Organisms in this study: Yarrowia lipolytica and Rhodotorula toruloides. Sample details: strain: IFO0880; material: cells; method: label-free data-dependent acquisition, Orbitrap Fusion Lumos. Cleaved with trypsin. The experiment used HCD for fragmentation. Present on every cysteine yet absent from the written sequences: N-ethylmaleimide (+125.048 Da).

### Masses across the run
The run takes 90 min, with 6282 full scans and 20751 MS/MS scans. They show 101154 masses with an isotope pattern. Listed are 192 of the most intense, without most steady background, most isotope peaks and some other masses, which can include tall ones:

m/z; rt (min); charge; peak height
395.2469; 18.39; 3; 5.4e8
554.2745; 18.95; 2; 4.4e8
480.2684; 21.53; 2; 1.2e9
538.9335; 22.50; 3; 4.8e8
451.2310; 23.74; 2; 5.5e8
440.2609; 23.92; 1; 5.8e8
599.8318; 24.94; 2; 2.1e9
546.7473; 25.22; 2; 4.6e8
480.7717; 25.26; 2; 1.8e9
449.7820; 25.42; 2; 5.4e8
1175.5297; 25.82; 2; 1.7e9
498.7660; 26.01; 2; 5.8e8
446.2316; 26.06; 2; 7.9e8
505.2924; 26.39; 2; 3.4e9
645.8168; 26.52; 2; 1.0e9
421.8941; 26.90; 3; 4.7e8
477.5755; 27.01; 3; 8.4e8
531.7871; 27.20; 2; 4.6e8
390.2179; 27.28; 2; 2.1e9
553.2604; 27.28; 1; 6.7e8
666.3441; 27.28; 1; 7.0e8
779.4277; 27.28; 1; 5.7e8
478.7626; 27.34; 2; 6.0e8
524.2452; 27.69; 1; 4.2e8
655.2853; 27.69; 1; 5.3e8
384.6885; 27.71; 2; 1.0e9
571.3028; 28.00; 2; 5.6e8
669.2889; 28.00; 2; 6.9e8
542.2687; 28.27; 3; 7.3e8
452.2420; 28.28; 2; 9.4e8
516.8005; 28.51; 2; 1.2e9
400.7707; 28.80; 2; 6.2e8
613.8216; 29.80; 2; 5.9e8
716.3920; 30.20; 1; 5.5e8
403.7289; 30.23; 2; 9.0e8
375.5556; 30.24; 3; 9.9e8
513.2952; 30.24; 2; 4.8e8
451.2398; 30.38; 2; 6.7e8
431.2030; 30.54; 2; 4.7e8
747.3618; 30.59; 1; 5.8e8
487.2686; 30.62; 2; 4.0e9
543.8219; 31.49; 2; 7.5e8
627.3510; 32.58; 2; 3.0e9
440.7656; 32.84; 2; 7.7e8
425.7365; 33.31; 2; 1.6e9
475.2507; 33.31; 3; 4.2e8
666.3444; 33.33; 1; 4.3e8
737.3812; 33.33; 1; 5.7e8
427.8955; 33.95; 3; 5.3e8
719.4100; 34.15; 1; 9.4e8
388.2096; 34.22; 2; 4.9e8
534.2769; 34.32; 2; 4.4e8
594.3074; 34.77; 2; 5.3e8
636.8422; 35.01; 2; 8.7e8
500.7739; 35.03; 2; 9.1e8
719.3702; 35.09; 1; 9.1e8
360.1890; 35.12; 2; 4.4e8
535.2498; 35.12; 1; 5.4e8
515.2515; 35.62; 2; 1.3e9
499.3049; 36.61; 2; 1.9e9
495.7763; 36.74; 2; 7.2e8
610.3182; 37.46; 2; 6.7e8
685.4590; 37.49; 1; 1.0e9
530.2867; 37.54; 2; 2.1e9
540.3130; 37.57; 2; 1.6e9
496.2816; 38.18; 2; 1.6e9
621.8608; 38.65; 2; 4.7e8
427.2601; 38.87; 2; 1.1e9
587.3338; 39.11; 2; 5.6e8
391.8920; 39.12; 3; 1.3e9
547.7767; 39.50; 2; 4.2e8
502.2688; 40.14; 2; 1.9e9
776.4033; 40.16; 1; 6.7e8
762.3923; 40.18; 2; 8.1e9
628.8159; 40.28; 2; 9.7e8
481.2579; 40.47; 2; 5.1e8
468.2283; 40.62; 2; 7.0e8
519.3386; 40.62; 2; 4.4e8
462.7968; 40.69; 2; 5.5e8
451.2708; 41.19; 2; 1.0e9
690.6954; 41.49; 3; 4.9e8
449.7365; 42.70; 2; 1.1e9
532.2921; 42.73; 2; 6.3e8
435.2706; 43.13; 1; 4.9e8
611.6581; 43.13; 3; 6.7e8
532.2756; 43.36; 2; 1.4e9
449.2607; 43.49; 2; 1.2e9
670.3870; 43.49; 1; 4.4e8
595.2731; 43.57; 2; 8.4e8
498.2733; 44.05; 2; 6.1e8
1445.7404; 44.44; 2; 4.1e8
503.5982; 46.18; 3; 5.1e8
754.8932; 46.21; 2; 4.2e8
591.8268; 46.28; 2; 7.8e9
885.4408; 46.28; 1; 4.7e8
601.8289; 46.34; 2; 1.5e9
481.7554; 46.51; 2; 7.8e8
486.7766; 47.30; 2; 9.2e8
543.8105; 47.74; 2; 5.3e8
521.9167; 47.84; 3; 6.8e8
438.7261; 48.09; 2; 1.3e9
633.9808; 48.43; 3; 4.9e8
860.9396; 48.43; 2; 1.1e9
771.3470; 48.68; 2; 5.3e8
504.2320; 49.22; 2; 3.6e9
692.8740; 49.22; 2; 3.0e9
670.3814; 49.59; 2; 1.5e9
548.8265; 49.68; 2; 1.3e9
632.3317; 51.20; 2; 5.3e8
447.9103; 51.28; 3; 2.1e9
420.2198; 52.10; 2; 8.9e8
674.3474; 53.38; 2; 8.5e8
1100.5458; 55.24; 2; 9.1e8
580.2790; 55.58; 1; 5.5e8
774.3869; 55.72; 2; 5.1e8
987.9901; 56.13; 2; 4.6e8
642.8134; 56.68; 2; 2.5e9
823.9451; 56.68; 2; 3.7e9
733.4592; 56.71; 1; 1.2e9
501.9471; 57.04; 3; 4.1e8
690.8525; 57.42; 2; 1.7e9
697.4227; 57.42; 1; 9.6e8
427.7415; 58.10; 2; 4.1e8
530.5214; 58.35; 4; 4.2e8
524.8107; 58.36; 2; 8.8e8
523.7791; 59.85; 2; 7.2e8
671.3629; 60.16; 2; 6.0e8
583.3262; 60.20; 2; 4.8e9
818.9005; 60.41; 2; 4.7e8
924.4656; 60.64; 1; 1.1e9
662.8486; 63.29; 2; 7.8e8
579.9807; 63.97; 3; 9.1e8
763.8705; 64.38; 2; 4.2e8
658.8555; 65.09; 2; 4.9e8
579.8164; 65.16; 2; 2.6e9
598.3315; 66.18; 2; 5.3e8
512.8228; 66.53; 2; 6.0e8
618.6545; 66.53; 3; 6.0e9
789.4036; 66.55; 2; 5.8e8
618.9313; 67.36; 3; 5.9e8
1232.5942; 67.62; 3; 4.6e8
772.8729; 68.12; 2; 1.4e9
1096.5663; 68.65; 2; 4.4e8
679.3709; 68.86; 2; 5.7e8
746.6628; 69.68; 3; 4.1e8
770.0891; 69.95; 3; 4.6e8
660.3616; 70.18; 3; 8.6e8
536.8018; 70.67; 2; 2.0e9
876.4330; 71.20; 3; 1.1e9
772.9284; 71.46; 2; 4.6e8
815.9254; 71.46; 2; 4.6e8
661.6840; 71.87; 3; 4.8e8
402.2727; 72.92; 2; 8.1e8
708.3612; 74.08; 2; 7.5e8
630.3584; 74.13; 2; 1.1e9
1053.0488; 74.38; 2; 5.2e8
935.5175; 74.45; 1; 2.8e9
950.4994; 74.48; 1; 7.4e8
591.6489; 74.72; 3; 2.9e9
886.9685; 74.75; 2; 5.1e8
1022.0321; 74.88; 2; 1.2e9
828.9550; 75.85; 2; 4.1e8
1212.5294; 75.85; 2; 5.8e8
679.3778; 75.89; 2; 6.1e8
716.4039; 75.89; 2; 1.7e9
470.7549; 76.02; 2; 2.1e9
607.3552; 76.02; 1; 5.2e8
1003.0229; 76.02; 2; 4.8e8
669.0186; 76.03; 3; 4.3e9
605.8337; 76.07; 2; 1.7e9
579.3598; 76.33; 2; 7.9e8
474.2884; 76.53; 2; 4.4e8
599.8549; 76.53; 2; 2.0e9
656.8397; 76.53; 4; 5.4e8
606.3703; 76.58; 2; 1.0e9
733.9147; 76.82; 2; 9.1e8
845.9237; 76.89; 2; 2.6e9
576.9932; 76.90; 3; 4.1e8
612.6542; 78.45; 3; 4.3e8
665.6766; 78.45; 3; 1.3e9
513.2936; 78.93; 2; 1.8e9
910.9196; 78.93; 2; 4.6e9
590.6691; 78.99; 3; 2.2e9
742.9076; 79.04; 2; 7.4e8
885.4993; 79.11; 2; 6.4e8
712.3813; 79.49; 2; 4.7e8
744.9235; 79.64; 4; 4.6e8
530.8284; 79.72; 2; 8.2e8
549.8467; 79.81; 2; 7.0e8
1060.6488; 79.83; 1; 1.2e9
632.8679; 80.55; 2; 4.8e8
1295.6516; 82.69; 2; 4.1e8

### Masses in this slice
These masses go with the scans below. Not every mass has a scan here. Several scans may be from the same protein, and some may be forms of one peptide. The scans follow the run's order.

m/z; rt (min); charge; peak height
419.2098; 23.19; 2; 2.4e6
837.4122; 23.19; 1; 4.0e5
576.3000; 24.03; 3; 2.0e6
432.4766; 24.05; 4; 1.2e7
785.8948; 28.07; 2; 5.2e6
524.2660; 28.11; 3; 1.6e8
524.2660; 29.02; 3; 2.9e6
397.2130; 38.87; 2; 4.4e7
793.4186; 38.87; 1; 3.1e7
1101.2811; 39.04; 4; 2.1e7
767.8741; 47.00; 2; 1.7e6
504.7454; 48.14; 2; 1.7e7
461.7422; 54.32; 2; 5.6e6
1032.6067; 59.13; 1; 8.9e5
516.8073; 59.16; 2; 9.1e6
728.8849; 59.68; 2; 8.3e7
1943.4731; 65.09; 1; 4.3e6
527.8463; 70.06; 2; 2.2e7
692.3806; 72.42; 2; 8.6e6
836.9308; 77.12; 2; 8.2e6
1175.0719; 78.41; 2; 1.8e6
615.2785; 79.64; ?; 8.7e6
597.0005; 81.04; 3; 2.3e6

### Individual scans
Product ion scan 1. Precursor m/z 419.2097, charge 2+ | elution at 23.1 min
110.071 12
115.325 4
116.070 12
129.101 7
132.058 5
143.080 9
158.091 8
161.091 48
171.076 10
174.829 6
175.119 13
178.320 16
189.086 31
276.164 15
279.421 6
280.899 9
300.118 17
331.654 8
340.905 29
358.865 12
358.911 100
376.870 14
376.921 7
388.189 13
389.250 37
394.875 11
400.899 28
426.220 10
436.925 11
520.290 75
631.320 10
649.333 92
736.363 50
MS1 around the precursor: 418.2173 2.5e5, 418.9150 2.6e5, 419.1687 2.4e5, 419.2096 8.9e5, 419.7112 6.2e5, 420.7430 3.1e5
Putative IDs:
  TSEMLTR	very high
Source protein: GET complex, subunit GET2 (AAT19DRAFT_14616, A0A2T0A8C8)
Peak labels: 175.12 is y1 | 276.16 is y2 | 389.25 is y3 | 520.29 is y4 | 649.33 is y5 | 736.36 is y6 | 189.09 is b2 | 158.09 is y1-NH3 | 631.32 is y5-H2O | 171.08 is b2-H2O | 300.12 is b3-H2O | 161.09 is a2

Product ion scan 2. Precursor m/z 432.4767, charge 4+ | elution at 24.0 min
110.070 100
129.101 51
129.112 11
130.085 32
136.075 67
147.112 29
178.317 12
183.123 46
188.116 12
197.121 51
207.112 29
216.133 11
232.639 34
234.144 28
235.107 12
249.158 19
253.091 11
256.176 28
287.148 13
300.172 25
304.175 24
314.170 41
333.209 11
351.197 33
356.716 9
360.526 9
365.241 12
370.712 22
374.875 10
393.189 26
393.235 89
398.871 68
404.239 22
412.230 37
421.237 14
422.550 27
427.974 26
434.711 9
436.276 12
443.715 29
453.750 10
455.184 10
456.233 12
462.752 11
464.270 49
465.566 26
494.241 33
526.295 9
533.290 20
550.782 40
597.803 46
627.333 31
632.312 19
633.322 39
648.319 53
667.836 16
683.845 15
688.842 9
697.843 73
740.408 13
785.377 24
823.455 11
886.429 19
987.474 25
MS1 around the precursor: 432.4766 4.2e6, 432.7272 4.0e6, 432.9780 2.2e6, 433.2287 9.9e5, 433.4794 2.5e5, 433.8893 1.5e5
Putative IDs:
  RVHAYLTTHDAEVSK	very high
Source protein: glutamine--tRNA ligase (FGENESH: predicted gene_3.558, A0A0K3CGC5)
Peak labels: 147.11 is y1 | 234.14 is y2 | 333.21 is y3 | 533.29 is y5 | 648.32 is y6 | 785.38 is y7 | 393.19 is y7²⁺ | 886.43 is y8 | 443.72 is y8²⁺ | 987.47 is y9 | 494.24 is y9²⁺ | 550.78 is y10²⁺ | 632.31 is y11²⁺ | 667.84 is y12²⁺ | 256.18 is b2 | 393.24 is b3 | 197.12 is b3²⁺ | 464.27 is b4 | 232.64 is b4²⁺ | 627.33 is b5 | 314.17 is b5²⁺ | 740.41 is b6 | 370.71 is b6²⁺ | 421.24 is b7²⁺ | 360.53 is b9³⁺ | 597.80 is b10²⁺ | 398.87 is b10³⁺ | 633.32 is b11²⁺ | 422.55 is b11³⁺ | 697.84 is b12²⁺ | 465.57 is b12³⁺ | 129.10 is y1-H2O | 130.09 is y1-NH3 | 216.13 is y2-H2O | 434.71 is y8-H2O²⁺ | 188.12 is b3-H2O²⁺ | 823.46 is b7-H2O | 412.23 is b7-H2O²⁺ | 462.75 is b8-H2O²⁺ | 688.84 is b12-H2O²⁺ | 129.11 is a1 | 365.24 is a3 | 436.28 is a4 | 427.97 is prec-H2O⁴⁺ | 207.11 is internal-AY-CO | 235.11 is internal-AY | 253.09 is internal-HD | 455.18 is internal-TTHD | 110.07 is imm(H) | 136.08 is imm(Y)

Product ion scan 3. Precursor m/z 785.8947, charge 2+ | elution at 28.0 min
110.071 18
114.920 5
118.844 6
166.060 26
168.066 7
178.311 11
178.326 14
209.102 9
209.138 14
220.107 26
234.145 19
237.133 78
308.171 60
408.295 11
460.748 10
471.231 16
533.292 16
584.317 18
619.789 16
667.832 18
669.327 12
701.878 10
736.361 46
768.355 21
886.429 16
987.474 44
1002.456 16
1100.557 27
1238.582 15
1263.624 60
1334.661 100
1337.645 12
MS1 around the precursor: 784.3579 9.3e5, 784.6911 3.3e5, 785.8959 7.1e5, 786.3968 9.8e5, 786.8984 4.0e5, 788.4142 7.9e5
Relative to scan 2, this peptide measures about 156.10 Da lighter. Shared peaks include scan 2's y2, y5, y8, y9 and y12²⁺. Shifted by that mass, divided by the ion's charge: scan 2's b3 to 237.13 (b2 here), b4 to 308.17 (b3 here), b5 to 471.23 (b4 here), b6 to 584.32 (b5 here), b12²⁺ to 619.79 (b11²⁺ here).
Putative IDs:
  VHAYLTTHDAEVSK	very high
Source protein: glutamine--tRNA ligase (FGENESH: predicted gene_3.558, A0A0K3CGC5)
Peak labels: 234.15 is y2 | 533.29 is y5 | 886.43 is y8 | 987.47 is y9 | 1100.56 is y10 | 1263.62 is y11 | 1334.66 is y12 | 667.83 is y12²⁺ | 736.36 is y13²⁺ | 237.13 is b2 | 308.17 is b3 | 471.23 is b4 | 584.32 is b5 | 1238.58 is b11 | 619.79 is b11²⁺ | 1337.65 is b12 | 669.33 is b12²⁺ | 768.36 is y7-NH3 | 209.14 is a2 | 209.10 is internal-HA | 110.07 is imm(H)

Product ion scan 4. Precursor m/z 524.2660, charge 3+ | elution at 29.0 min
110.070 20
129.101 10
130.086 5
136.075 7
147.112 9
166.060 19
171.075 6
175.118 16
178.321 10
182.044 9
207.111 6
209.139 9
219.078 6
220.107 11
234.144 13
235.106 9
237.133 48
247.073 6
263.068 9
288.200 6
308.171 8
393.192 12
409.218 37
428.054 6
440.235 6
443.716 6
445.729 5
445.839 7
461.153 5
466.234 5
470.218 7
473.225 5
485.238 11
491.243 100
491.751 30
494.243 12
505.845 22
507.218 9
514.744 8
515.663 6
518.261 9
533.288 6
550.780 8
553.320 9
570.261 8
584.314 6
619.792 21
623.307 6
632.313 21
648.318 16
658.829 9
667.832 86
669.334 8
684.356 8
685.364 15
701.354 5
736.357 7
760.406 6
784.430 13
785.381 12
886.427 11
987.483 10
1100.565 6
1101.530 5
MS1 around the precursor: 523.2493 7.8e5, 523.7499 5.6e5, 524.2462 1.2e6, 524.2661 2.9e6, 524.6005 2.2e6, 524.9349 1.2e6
Same neutral mass as scan 3, at another charge. Recurring here: scan 3's b12²⁺, y2, y5, y8, y9, y10, y12²⁺ and y13²⁺.
Putative IDs:
  VHAYLTTHDAEVSK	very high
Source protein: glutamine--tRNA ligase (FGENESH: predicted gene_3.558, A0A0K3CGC5)
Peak labels: 147.11 is y1 | 234.14 is y2 | 533.29 is y5 | 648.32 is y6 | 785.38 is y7 | 393.19 is y7²⁺ | 886.43 is y8 | 443.72 is y8²⁺ | 987.48 is y9 | 494.24 is y9²⁺ | 1100.57 is y10 | 550.78 is y10²⁺ | 632.31 is y11²⁺ | 667.83 is y12²⁺ | 736.36 is y13²⁺ | 491.24 is y13³⁺ | 237.13 is b2 | 308.17 is b3 | 584.31 is b5 | 685.36 is b6 | 619.79 is b11²⁺ | 669.33 is b12²⁺ | 129.10 is y1-H2O | 130.09 is y1-NH3 | 485.24 is y9-H2O²⁺ | 623.31 is y11-H2O²⁺ | 658.83 is y12-H2O²⁺ | 209.14 is a2 | 518.26 is prec-H2O³⁺ | 207.11 is internal-AY-CO | 235.11 is internal-AY | 110.07 is imm(H) | 136.08 is imm(Y)

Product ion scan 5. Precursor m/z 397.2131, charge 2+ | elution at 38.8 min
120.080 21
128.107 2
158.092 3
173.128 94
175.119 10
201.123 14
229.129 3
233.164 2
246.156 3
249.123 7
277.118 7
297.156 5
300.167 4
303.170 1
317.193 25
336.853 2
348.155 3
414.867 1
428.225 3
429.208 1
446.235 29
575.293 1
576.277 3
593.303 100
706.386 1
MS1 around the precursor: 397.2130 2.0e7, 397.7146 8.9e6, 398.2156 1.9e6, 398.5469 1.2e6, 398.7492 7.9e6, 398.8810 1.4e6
Putative IDs:
  SLFEAAR	very high
Source protein: glutamine--tRNA ligase (FGENESH: predicted gene_3.558, A0A0K3CGC5)
Peak labels: 175.12 is y1 | 246.16 is y2 | 317.19 is y3 | 446.24 is y4 | 593.30 is y5 | 297.16 is y5²⁺ | 706.39 is y6 | 201.12 is b2 | 158.09 is y1-NH3 | 229.13 is y2-NH3 | 300.17 is y3-NH3 | 428.23 is y4-H2O | 429.21 is y4-NH3 | 575.29 is y5-H2O | 576.28 is y5-NH3 | 173.13 is a2 | 249.12 is internal-FE-CO | 277.12 is internal-FE | 348.16 is internal-FEA | 120.08 is imm(F)

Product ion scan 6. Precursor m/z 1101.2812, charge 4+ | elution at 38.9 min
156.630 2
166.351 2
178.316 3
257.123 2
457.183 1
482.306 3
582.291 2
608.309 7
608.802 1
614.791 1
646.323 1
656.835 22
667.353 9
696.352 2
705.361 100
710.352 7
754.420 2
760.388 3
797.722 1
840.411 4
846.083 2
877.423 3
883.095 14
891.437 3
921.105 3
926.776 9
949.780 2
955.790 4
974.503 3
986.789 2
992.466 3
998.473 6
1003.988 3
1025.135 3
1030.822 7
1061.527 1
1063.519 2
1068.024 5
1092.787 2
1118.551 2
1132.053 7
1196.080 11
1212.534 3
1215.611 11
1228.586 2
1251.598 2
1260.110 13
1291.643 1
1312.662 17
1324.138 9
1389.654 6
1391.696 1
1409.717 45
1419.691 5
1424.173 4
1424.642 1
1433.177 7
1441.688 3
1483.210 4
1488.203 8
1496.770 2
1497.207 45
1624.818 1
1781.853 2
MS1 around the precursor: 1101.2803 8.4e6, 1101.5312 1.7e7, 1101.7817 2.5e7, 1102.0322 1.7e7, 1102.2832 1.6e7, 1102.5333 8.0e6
Putative IDs: no confident match

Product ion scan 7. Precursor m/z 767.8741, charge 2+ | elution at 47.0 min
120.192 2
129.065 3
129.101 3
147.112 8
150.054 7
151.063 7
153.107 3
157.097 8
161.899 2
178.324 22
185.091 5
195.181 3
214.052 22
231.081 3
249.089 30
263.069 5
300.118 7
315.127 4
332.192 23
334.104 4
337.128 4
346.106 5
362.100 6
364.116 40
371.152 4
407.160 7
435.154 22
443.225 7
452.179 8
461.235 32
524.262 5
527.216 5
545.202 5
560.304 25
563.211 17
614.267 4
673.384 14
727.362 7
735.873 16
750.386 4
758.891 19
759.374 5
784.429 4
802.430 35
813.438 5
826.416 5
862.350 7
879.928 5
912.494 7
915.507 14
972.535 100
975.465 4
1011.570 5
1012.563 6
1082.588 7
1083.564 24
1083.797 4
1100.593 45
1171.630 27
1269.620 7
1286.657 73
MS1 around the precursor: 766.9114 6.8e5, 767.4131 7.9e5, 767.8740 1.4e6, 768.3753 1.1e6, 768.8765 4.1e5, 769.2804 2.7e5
Putative IDs:
  TM(ox)DAQGLEIVEGQK	very high
Source protein: Protein CASP (FGENESH: predicted gene_3.369, A0A0K3CBP1)
Peak labels: 147.11 is y1 | 332.19 is y3 | 461.24 is y4 | 560.30 is y5 | 673.38 is y6 | 802.43 is y7 | 915.51 is y8 | 972.54 is y9 | 1100.59 is y10 | 1171.63 is y11 | 1286.66 is y12 | 249.09 is b2 | 364.12 is b3 | 435.15 is b4 | 563.21 is b5 | 129.10 is y1-H2O | 443.23 is y4-H2O | 1082.59 is y10-H2O | 1083.56 is y10-NH3 | 1269.62 is y12-NH3 | 185.09 is b2-CH4SO | 231.08 is b2-H2O | 300.12 is b3-CH4SO | 346.11 is b3-H2O | 545.20 is b5-H2O | 407.16 is a4 | 735.87 is prec-CH4SO²⁺ | 263.07 is internal-M(ox)D | 315.13 is internal-DAQ | 334.10 is internal-M(ox)DA

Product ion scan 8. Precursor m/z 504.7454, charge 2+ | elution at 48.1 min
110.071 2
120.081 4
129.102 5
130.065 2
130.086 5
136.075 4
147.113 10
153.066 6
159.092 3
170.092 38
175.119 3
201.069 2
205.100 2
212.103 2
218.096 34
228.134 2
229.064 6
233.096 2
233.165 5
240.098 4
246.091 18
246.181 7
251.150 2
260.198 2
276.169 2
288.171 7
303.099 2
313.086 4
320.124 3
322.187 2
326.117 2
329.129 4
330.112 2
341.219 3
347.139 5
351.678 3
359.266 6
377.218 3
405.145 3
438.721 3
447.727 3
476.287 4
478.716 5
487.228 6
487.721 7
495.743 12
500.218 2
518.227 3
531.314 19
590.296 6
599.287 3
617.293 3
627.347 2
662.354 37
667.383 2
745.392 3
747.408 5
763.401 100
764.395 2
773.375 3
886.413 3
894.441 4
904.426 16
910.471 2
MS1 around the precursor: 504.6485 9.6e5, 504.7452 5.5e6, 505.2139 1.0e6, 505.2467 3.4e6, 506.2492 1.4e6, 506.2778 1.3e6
Putative IDs:
  NMTMGDIVK	very high
Source protein: branched-chain-amino-acid transaminase (AAT19DRAFT_14610, A0A2T0A8C0)
Peak labels: 147.11 is y1 | 246.18 is y2 | 359.27 is y3 | 531.31 is y5 | 662.35 is y6 | 763.40 is y7 | 894.44 is y8 | 447.73 is y8²⁺ | 246.09 is b2 | 347.14 is b3 | 129.10 is y1-H2O | 130.09 is y1-NH3 | 745.39 is y7-H2O | 438.72 is y8-H2O²⁺ | 229.06 is b2-NH3 | 329.13 is b3-H2O | 330.11 is b3-NH3 | 218.10 is a2 | 495.74 is prec-H2O²⁺ | 205.10 is internal-MT-CO | 233.10 is internal-MT | 405.15 is internal-TMGD

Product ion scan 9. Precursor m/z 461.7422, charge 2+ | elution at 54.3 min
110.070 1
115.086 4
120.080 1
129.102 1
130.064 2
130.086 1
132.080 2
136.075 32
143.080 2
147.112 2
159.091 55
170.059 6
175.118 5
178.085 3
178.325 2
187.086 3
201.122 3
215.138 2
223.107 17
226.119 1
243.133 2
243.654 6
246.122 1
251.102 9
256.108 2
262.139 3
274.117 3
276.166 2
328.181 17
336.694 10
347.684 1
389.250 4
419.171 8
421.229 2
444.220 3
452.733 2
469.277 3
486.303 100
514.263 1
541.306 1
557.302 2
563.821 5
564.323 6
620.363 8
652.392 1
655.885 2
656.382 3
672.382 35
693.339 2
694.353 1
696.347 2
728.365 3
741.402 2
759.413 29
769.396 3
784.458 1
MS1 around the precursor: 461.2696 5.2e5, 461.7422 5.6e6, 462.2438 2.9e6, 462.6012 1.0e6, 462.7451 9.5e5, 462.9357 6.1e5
Putative IDs:
  YSWPLTR	very high
Source protein: FGENESH: predicted gene_3.98 protein (FGENESH: predicted gene_3.98, A0A0K3CF28)
Peak labels: 175.12 is y1 | 276.17 is y2 | 389.25 is y3 | 486.30 is y4 | 243.65 is y4²⁺ | 672.38 is y5 | 336.69 is y5²⁺ | 759.41 is y6 | 251.10 is b2 | 469.28 is y4-NH3 | 328.18 is y5-NH3²⁺ | 741.40 is y6-H2O | 419.17 is b3-H2O | 223.11 is a2 | 452.73 is prec-H2O²⁺ | 215.14 is internal-LT | 246.12 is internal-SW-CO | 256.11 is internal-SW-H2O | 274.12 is internal-SW | 136.08 is imm(Y) | 159.09 is imm(W)

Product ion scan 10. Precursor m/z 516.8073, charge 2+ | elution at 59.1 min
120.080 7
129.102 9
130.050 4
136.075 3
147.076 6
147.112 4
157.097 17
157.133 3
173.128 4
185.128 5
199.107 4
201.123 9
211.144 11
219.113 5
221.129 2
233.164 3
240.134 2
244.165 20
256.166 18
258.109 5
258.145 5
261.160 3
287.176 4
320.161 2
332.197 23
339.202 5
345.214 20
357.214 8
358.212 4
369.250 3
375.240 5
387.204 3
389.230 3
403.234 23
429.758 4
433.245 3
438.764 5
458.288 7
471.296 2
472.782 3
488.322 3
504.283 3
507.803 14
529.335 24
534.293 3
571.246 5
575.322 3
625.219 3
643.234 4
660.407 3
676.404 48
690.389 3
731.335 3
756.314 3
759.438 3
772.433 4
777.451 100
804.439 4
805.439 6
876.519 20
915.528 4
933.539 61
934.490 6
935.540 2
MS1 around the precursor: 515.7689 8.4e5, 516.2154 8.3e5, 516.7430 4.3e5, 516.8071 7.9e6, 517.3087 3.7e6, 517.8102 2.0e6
Putative IDs:
  VGVTFAITPK	very high
Source protein: Peptide alpha-N-acetyltransferase Nat2 (Rt10032_c04g1976, A0A511KC73)
Peak labels: 147.11 is y1 | 244.17 is y2 | 345.21 is y3 | 529.34 is y5 | 676.40 is y6 | 777.45 is y7 | 389.23 is y7²⁺ | 876.52 is y8 | 438.76 is y8²⁺ | 933.54 is y9 | 157.10 is b2 | 256.17 is b3 | 357.21 is b4 | 504.28 is b5 | 575.32 is b6 | 759.44 is y7-H2O | 429.76 is y8-H2O²⁺ | 915.53 is y9-H2O | 339.20 is b4-H2O | 129.10 is a2 | 507.80 is prec-H2O²⁺ | 157.13 is internal-AI-CO | 173.13 is internal-VT-CO | 185.13 is internal-AI | 199.11 is internal-TP | 201.12 is internal-VT | 219.11 is internal-FA | 240.13 is internal-GVT-H2O | 258.15 is internal-GVT | 320.16 is internal-TFA | 332.20 is internal-FAI | 433.25 is internal-TFAI | 120.08 is imm(F)

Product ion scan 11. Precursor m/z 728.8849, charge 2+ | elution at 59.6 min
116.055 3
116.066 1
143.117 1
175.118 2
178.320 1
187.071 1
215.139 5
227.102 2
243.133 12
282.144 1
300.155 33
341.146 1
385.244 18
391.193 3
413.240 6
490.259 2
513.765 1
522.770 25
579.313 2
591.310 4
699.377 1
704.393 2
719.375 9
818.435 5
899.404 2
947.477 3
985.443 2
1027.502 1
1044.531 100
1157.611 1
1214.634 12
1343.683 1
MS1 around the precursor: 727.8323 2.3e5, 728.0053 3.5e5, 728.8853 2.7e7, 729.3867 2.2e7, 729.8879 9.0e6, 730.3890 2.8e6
Putative IDs:
  LEGLPENLTVSER	very high
Source protein: branched-chain-amino-acid transaminase (AAT19DRAFT_14610, A0A2T0A8C0)
Peak labels: 175.12 is y1 | 391.19 is y3 | 490.26 is y4 | 591.31 is y5 | 704.39 is y6 | 818.44 is y7 | 947.48 is y8 | 1044.53 is y9 | 522.77 is y9²⁺ | 1157.61 is y10 | 579.31 is y10²⁺ | 1214.63 is y11 | 1343.68 is y12 | 243.13 is b2 | 300.16 is b3 | 413.24 is b4 | 1027.50 is y9-NH3 | 513.77 is y9-H2O²⁺ | 282.14 is b3-H2O | 215.14 is a2 | 385.24 is a4 | 187.07 is internal-EG | 227.10 is internal-PE | 341.15 is internal-PEN

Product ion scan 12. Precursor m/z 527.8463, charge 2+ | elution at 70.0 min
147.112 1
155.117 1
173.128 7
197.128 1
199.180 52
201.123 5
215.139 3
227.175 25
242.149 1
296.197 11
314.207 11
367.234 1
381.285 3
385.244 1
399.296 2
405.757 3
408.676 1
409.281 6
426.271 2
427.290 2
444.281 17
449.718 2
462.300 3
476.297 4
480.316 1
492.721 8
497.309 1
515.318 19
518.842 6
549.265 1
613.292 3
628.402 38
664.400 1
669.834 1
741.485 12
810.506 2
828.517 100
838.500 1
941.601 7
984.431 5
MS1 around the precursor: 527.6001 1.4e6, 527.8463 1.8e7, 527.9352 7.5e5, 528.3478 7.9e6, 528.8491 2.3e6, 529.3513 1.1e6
Putative IDs:
  LLSILAPTVK	very high
Source protein: FGENESH: predicted gene_3.98 protein (FGENESH: predicted gene_3.98, A0A0K3CF28)
Peak labels: 147.11 is y1 | 444.28 is y4 | 515.32 is y5 | 628.40 is y6 | 741.49 is y7 | 828.52 is y8 | 941.60 is y9 | 227.18 is b2 | 314.21 is b3 | 427.29 is b4 | 426.27 is y4-H2O | 497.31 is y5-H2O | 810.51 is y8-H2O | 405.76 is y8-H2O²⁺ | 462.30 is y9-H2O²⁺ | 296.20 is b3-H2O | 409.28 is b4-H2O | 199.18 is a2 | 399.30 is a4 | 518.84 is prec-H2O²⁺ | 173.13 is internal-LS-CO | 201.12 is internal-LS | 385.24 is internal-SILA

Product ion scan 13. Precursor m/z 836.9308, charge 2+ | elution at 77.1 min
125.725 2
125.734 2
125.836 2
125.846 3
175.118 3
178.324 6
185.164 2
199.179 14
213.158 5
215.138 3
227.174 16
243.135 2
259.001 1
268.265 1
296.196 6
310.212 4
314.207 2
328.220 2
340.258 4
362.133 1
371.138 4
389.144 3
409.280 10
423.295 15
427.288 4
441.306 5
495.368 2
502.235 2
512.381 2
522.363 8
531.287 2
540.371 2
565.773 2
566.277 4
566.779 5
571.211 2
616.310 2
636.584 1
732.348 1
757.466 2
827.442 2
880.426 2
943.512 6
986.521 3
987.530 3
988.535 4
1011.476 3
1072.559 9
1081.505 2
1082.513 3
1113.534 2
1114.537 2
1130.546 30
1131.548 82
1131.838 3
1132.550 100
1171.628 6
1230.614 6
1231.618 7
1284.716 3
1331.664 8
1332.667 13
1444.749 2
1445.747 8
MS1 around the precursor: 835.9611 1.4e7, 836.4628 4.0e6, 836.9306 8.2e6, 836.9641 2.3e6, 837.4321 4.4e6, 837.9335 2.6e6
Putative IDs:
  EMQLVEGELIQLDR	high
Source protein: BY PROTMAP: gi|342319143|gb|EGU11093.1| Proteophosphoglycan 5 [Rhodotorula glutinis ATCC 204091] (FGENESH: predicted gene_10.332, A0A0K3CIZ0)
Peak labels: 175.12 is y1 | 531.29 is y4 | 757.47 is y6 | 943.51 is y8 | 1072.56 is y9 | 1171.63 is y10 | 1284.72 is y11 | 389.14 is b3 | 502.24 is b4 | 371.14 is b3-H2O | 1011.48 is b9-H2O

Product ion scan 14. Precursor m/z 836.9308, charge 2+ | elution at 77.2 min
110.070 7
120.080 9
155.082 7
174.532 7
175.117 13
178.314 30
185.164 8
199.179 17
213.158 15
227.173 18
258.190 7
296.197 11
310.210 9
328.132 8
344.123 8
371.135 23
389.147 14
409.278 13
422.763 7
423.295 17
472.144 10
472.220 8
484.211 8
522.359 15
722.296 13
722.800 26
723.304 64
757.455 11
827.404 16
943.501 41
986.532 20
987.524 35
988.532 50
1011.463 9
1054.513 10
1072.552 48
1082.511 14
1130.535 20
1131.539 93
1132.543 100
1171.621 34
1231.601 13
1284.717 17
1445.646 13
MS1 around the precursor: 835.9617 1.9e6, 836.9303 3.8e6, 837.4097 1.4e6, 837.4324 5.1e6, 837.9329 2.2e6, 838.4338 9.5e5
Same precursor as scan 13 and at about the same time. The peaks in common include scan 13's b3, y1, y6, y8, y9, y10 and y11.
Putative IDs:
  EMQLVEGELIQLDR	high
Source protein: BY PROTMAP: gi|342319143|gb|EGU11093.1| Proteophosphoglycan 5 [Rhodotorula glutinis ATCC 204091] (FGENESH: predicted gene_10.332, A0A0K3CIZ0)
Peak labels: 175.12 is y1 | 757.46 is y6 | 943.50 is y8 | 1072.55 is y9 | 1171.62 is y10 | 1284.72 is y11 | 389.15 is b3 | 371.14 is b3-H2O | 484.21 is b4-H2O | 1011.46 is b9-H2O

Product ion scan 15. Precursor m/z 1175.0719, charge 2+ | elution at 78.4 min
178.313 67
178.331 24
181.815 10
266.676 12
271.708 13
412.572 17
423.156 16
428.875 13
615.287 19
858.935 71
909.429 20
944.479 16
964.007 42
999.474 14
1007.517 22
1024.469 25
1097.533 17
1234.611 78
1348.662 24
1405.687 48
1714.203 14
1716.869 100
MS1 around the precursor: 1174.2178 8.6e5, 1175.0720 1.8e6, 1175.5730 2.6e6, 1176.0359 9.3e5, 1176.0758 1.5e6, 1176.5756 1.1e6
Putative IDs:
  M(ox)STSPLPTLGNPLDVEAYQSGR	high
Source protein: Uncharacterized protein (FGENESH: predicted gene_9.184, A0A0K3CJY8)
Peak labels: 909.43 is y8 | 1024.47 is y9 | 1234.61 is y11 | 1348.66 is y12 | 1405.69 is y13 | 1716.87 is y16 | 858.94 is y16²⁺ | 964.01 is y18²⁺ | 1007.52 is y19²⁺ | 423.16 is b4 | 944.48 is b9 | 615.29 is b6-H2O | 1097.53 is b11-H2O

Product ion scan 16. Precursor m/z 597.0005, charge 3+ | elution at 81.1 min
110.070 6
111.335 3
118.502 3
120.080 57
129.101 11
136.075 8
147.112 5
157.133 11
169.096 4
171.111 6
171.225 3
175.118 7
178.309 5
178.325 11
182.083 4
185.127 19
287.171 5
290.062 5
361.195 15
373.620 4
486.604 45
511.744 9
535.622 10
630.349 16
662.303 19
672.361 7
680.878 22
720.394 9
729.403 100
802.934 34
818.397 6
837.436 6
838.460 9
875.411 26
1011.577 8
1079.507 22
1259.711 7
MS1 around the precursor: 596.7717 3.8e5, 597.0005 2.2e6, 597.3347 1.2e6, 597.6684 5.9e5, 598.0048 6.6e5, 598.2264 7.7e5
Putative IDs:
  LAFPTFTGEHLTTLIK	high
Source protein: branched-chain-amino-acid transaminase (AAT19DRAFT_14610, A0A2T0A8C0)
Peak labels: 147.11 is y1 | 1011.58 is y9 | 630.35 is y11²⁺ | 680.88 is y12²⁺ | 729.40 is y13²⁺ | 486.60 is y13³⁺ | 802.93 is y14²⁺ | 535.62 is y14³⁺ | 838.46 is y15²⁺ | 185.13 is b2 | 129.10 is y1-H2O | 672.36 is y12-NH3²⁺ | 720.39 is y13-H2O²⁺ | 157.13 is a2 | 110.07 is imm(H) | 120.08 is imm(F)

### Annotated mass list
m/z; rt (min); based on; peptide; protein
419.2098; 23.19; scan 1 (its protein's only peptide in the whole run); TSEMLTR; GET complex, subunit GET2 (A0A2T0A8C8) (rests on one peptide)
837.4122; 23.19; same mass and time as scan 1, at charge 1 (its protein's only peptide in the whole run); TSEMLTR; GET complex, subunit GET2 (A0A2T0A8C8) (rests on one peptide)
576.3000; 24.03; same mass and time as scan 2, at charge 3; RVHAYLTTHDAEVSK; glutamine--tRNA ligase (A0A0K3CGC5)
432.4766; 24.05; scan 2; RVHAYLTTHDAEVSK; glutamine--tRNA ligase (A0A0K3CGC5)
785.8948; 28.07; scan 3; VHAYLTTHDAEVSK; glutamine--tRNA ligase (A0A0K3CGC5)
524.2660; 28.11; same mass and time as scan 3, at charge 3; VHAYLTTHDAEVSK; glutamine--tRNA ligase (A0A0K3CGC5)
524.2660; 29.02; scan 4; VHAYLTTHDAEVSK; glutamine--tRNA ligase (A0A0K3CGC5)
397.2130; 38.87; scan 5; SLFEAAR; glutamine--tRNA ligase (A0A0K3CGC5)
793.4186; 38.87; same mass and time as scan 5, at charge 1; SLFEAAR; glutamine--tRNA ligase (A0A0K3CGC5)
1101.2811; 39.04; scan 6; unknown; -
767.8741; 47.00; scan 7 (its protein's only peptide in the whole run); TM(ox)DAQGLEIVEGQK; Protein CASP (A0A0K3CBP1) (rests on one peptide)
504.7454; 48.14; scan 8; NMTMGDIVK; branched-chain-amino-acid transaminase (A0A2T0A8C0)
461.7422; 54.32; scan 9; YSWPLTR; FGENESH: predicted gene_3.98 protein (A0A0K3CF28)
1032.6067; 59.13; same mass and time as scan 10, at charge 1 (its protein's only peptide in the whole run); VGVTFAITPK; Peptide alpha-N-acetyltransferase Nat2 (A0A511KC73) (rests on one peptide)
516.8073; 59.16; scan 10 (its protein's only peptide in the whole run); VGVTFAITPK; Peptide alpha-N-acetyltransferase Nat2 (A0A511KC73) (rests on one peptide)
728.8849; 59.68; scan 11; LEGLPENLTVSER; branched-chain-amino-acid transaminase (A0A2T0A8C0)
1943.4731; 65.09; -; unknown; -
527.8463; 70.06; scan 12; LLSILAPTVK; FGENESH: predicted gene_3.98 protein (A0A0K3CF28)
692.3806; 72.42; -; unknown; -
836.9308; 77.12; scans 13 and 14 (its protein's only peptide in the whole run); EMQLVEGELIQLDR; BY PROTMAP: gi|342319143|gb|EGU11093.1| Proteophosphoglycan 5 [Rhodotorula glutinis ATCC 204091] (A0A0K3CIZ0) (rests on one peptide)
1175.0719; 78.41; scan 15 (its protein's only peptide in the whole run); M(ox)STSPLPTLGNPLDVEAYQSGR; Uncharacterized protein (A0A0K3CJY8) (rests on one peptide)
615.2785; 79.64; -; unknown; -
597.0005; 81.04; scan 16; LAFPTFTGEHLTTLIK; branched-chain-amino-acid transaminase (A0A2T0A8C0)

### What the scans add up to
- Scans 2, 3, 4 and 5: 3 peptides of glutamine--tRNA ligase (FGENESH: predicted gene_3.558, A0A0K3CGC5). These scans cover residues 41-47 and 131-145 of its 825 residues.
- Scans 8, 11 and 16: 3 peptides of branched-chain-amino-acid transaminase (AAT19DRAFT_14610, A0A2T0A8C0). These scans cover residues 173-188 and 356-377 of its 447 residues.
- Scans 9 and 12: 2 peptides of FGENESH: predicted gene_3.98 protein (FGENESH: predicted gene_3.98, A0A0K3CF28). These scans cover residues 993-1002 and 1074-1080 of its 1128 residues.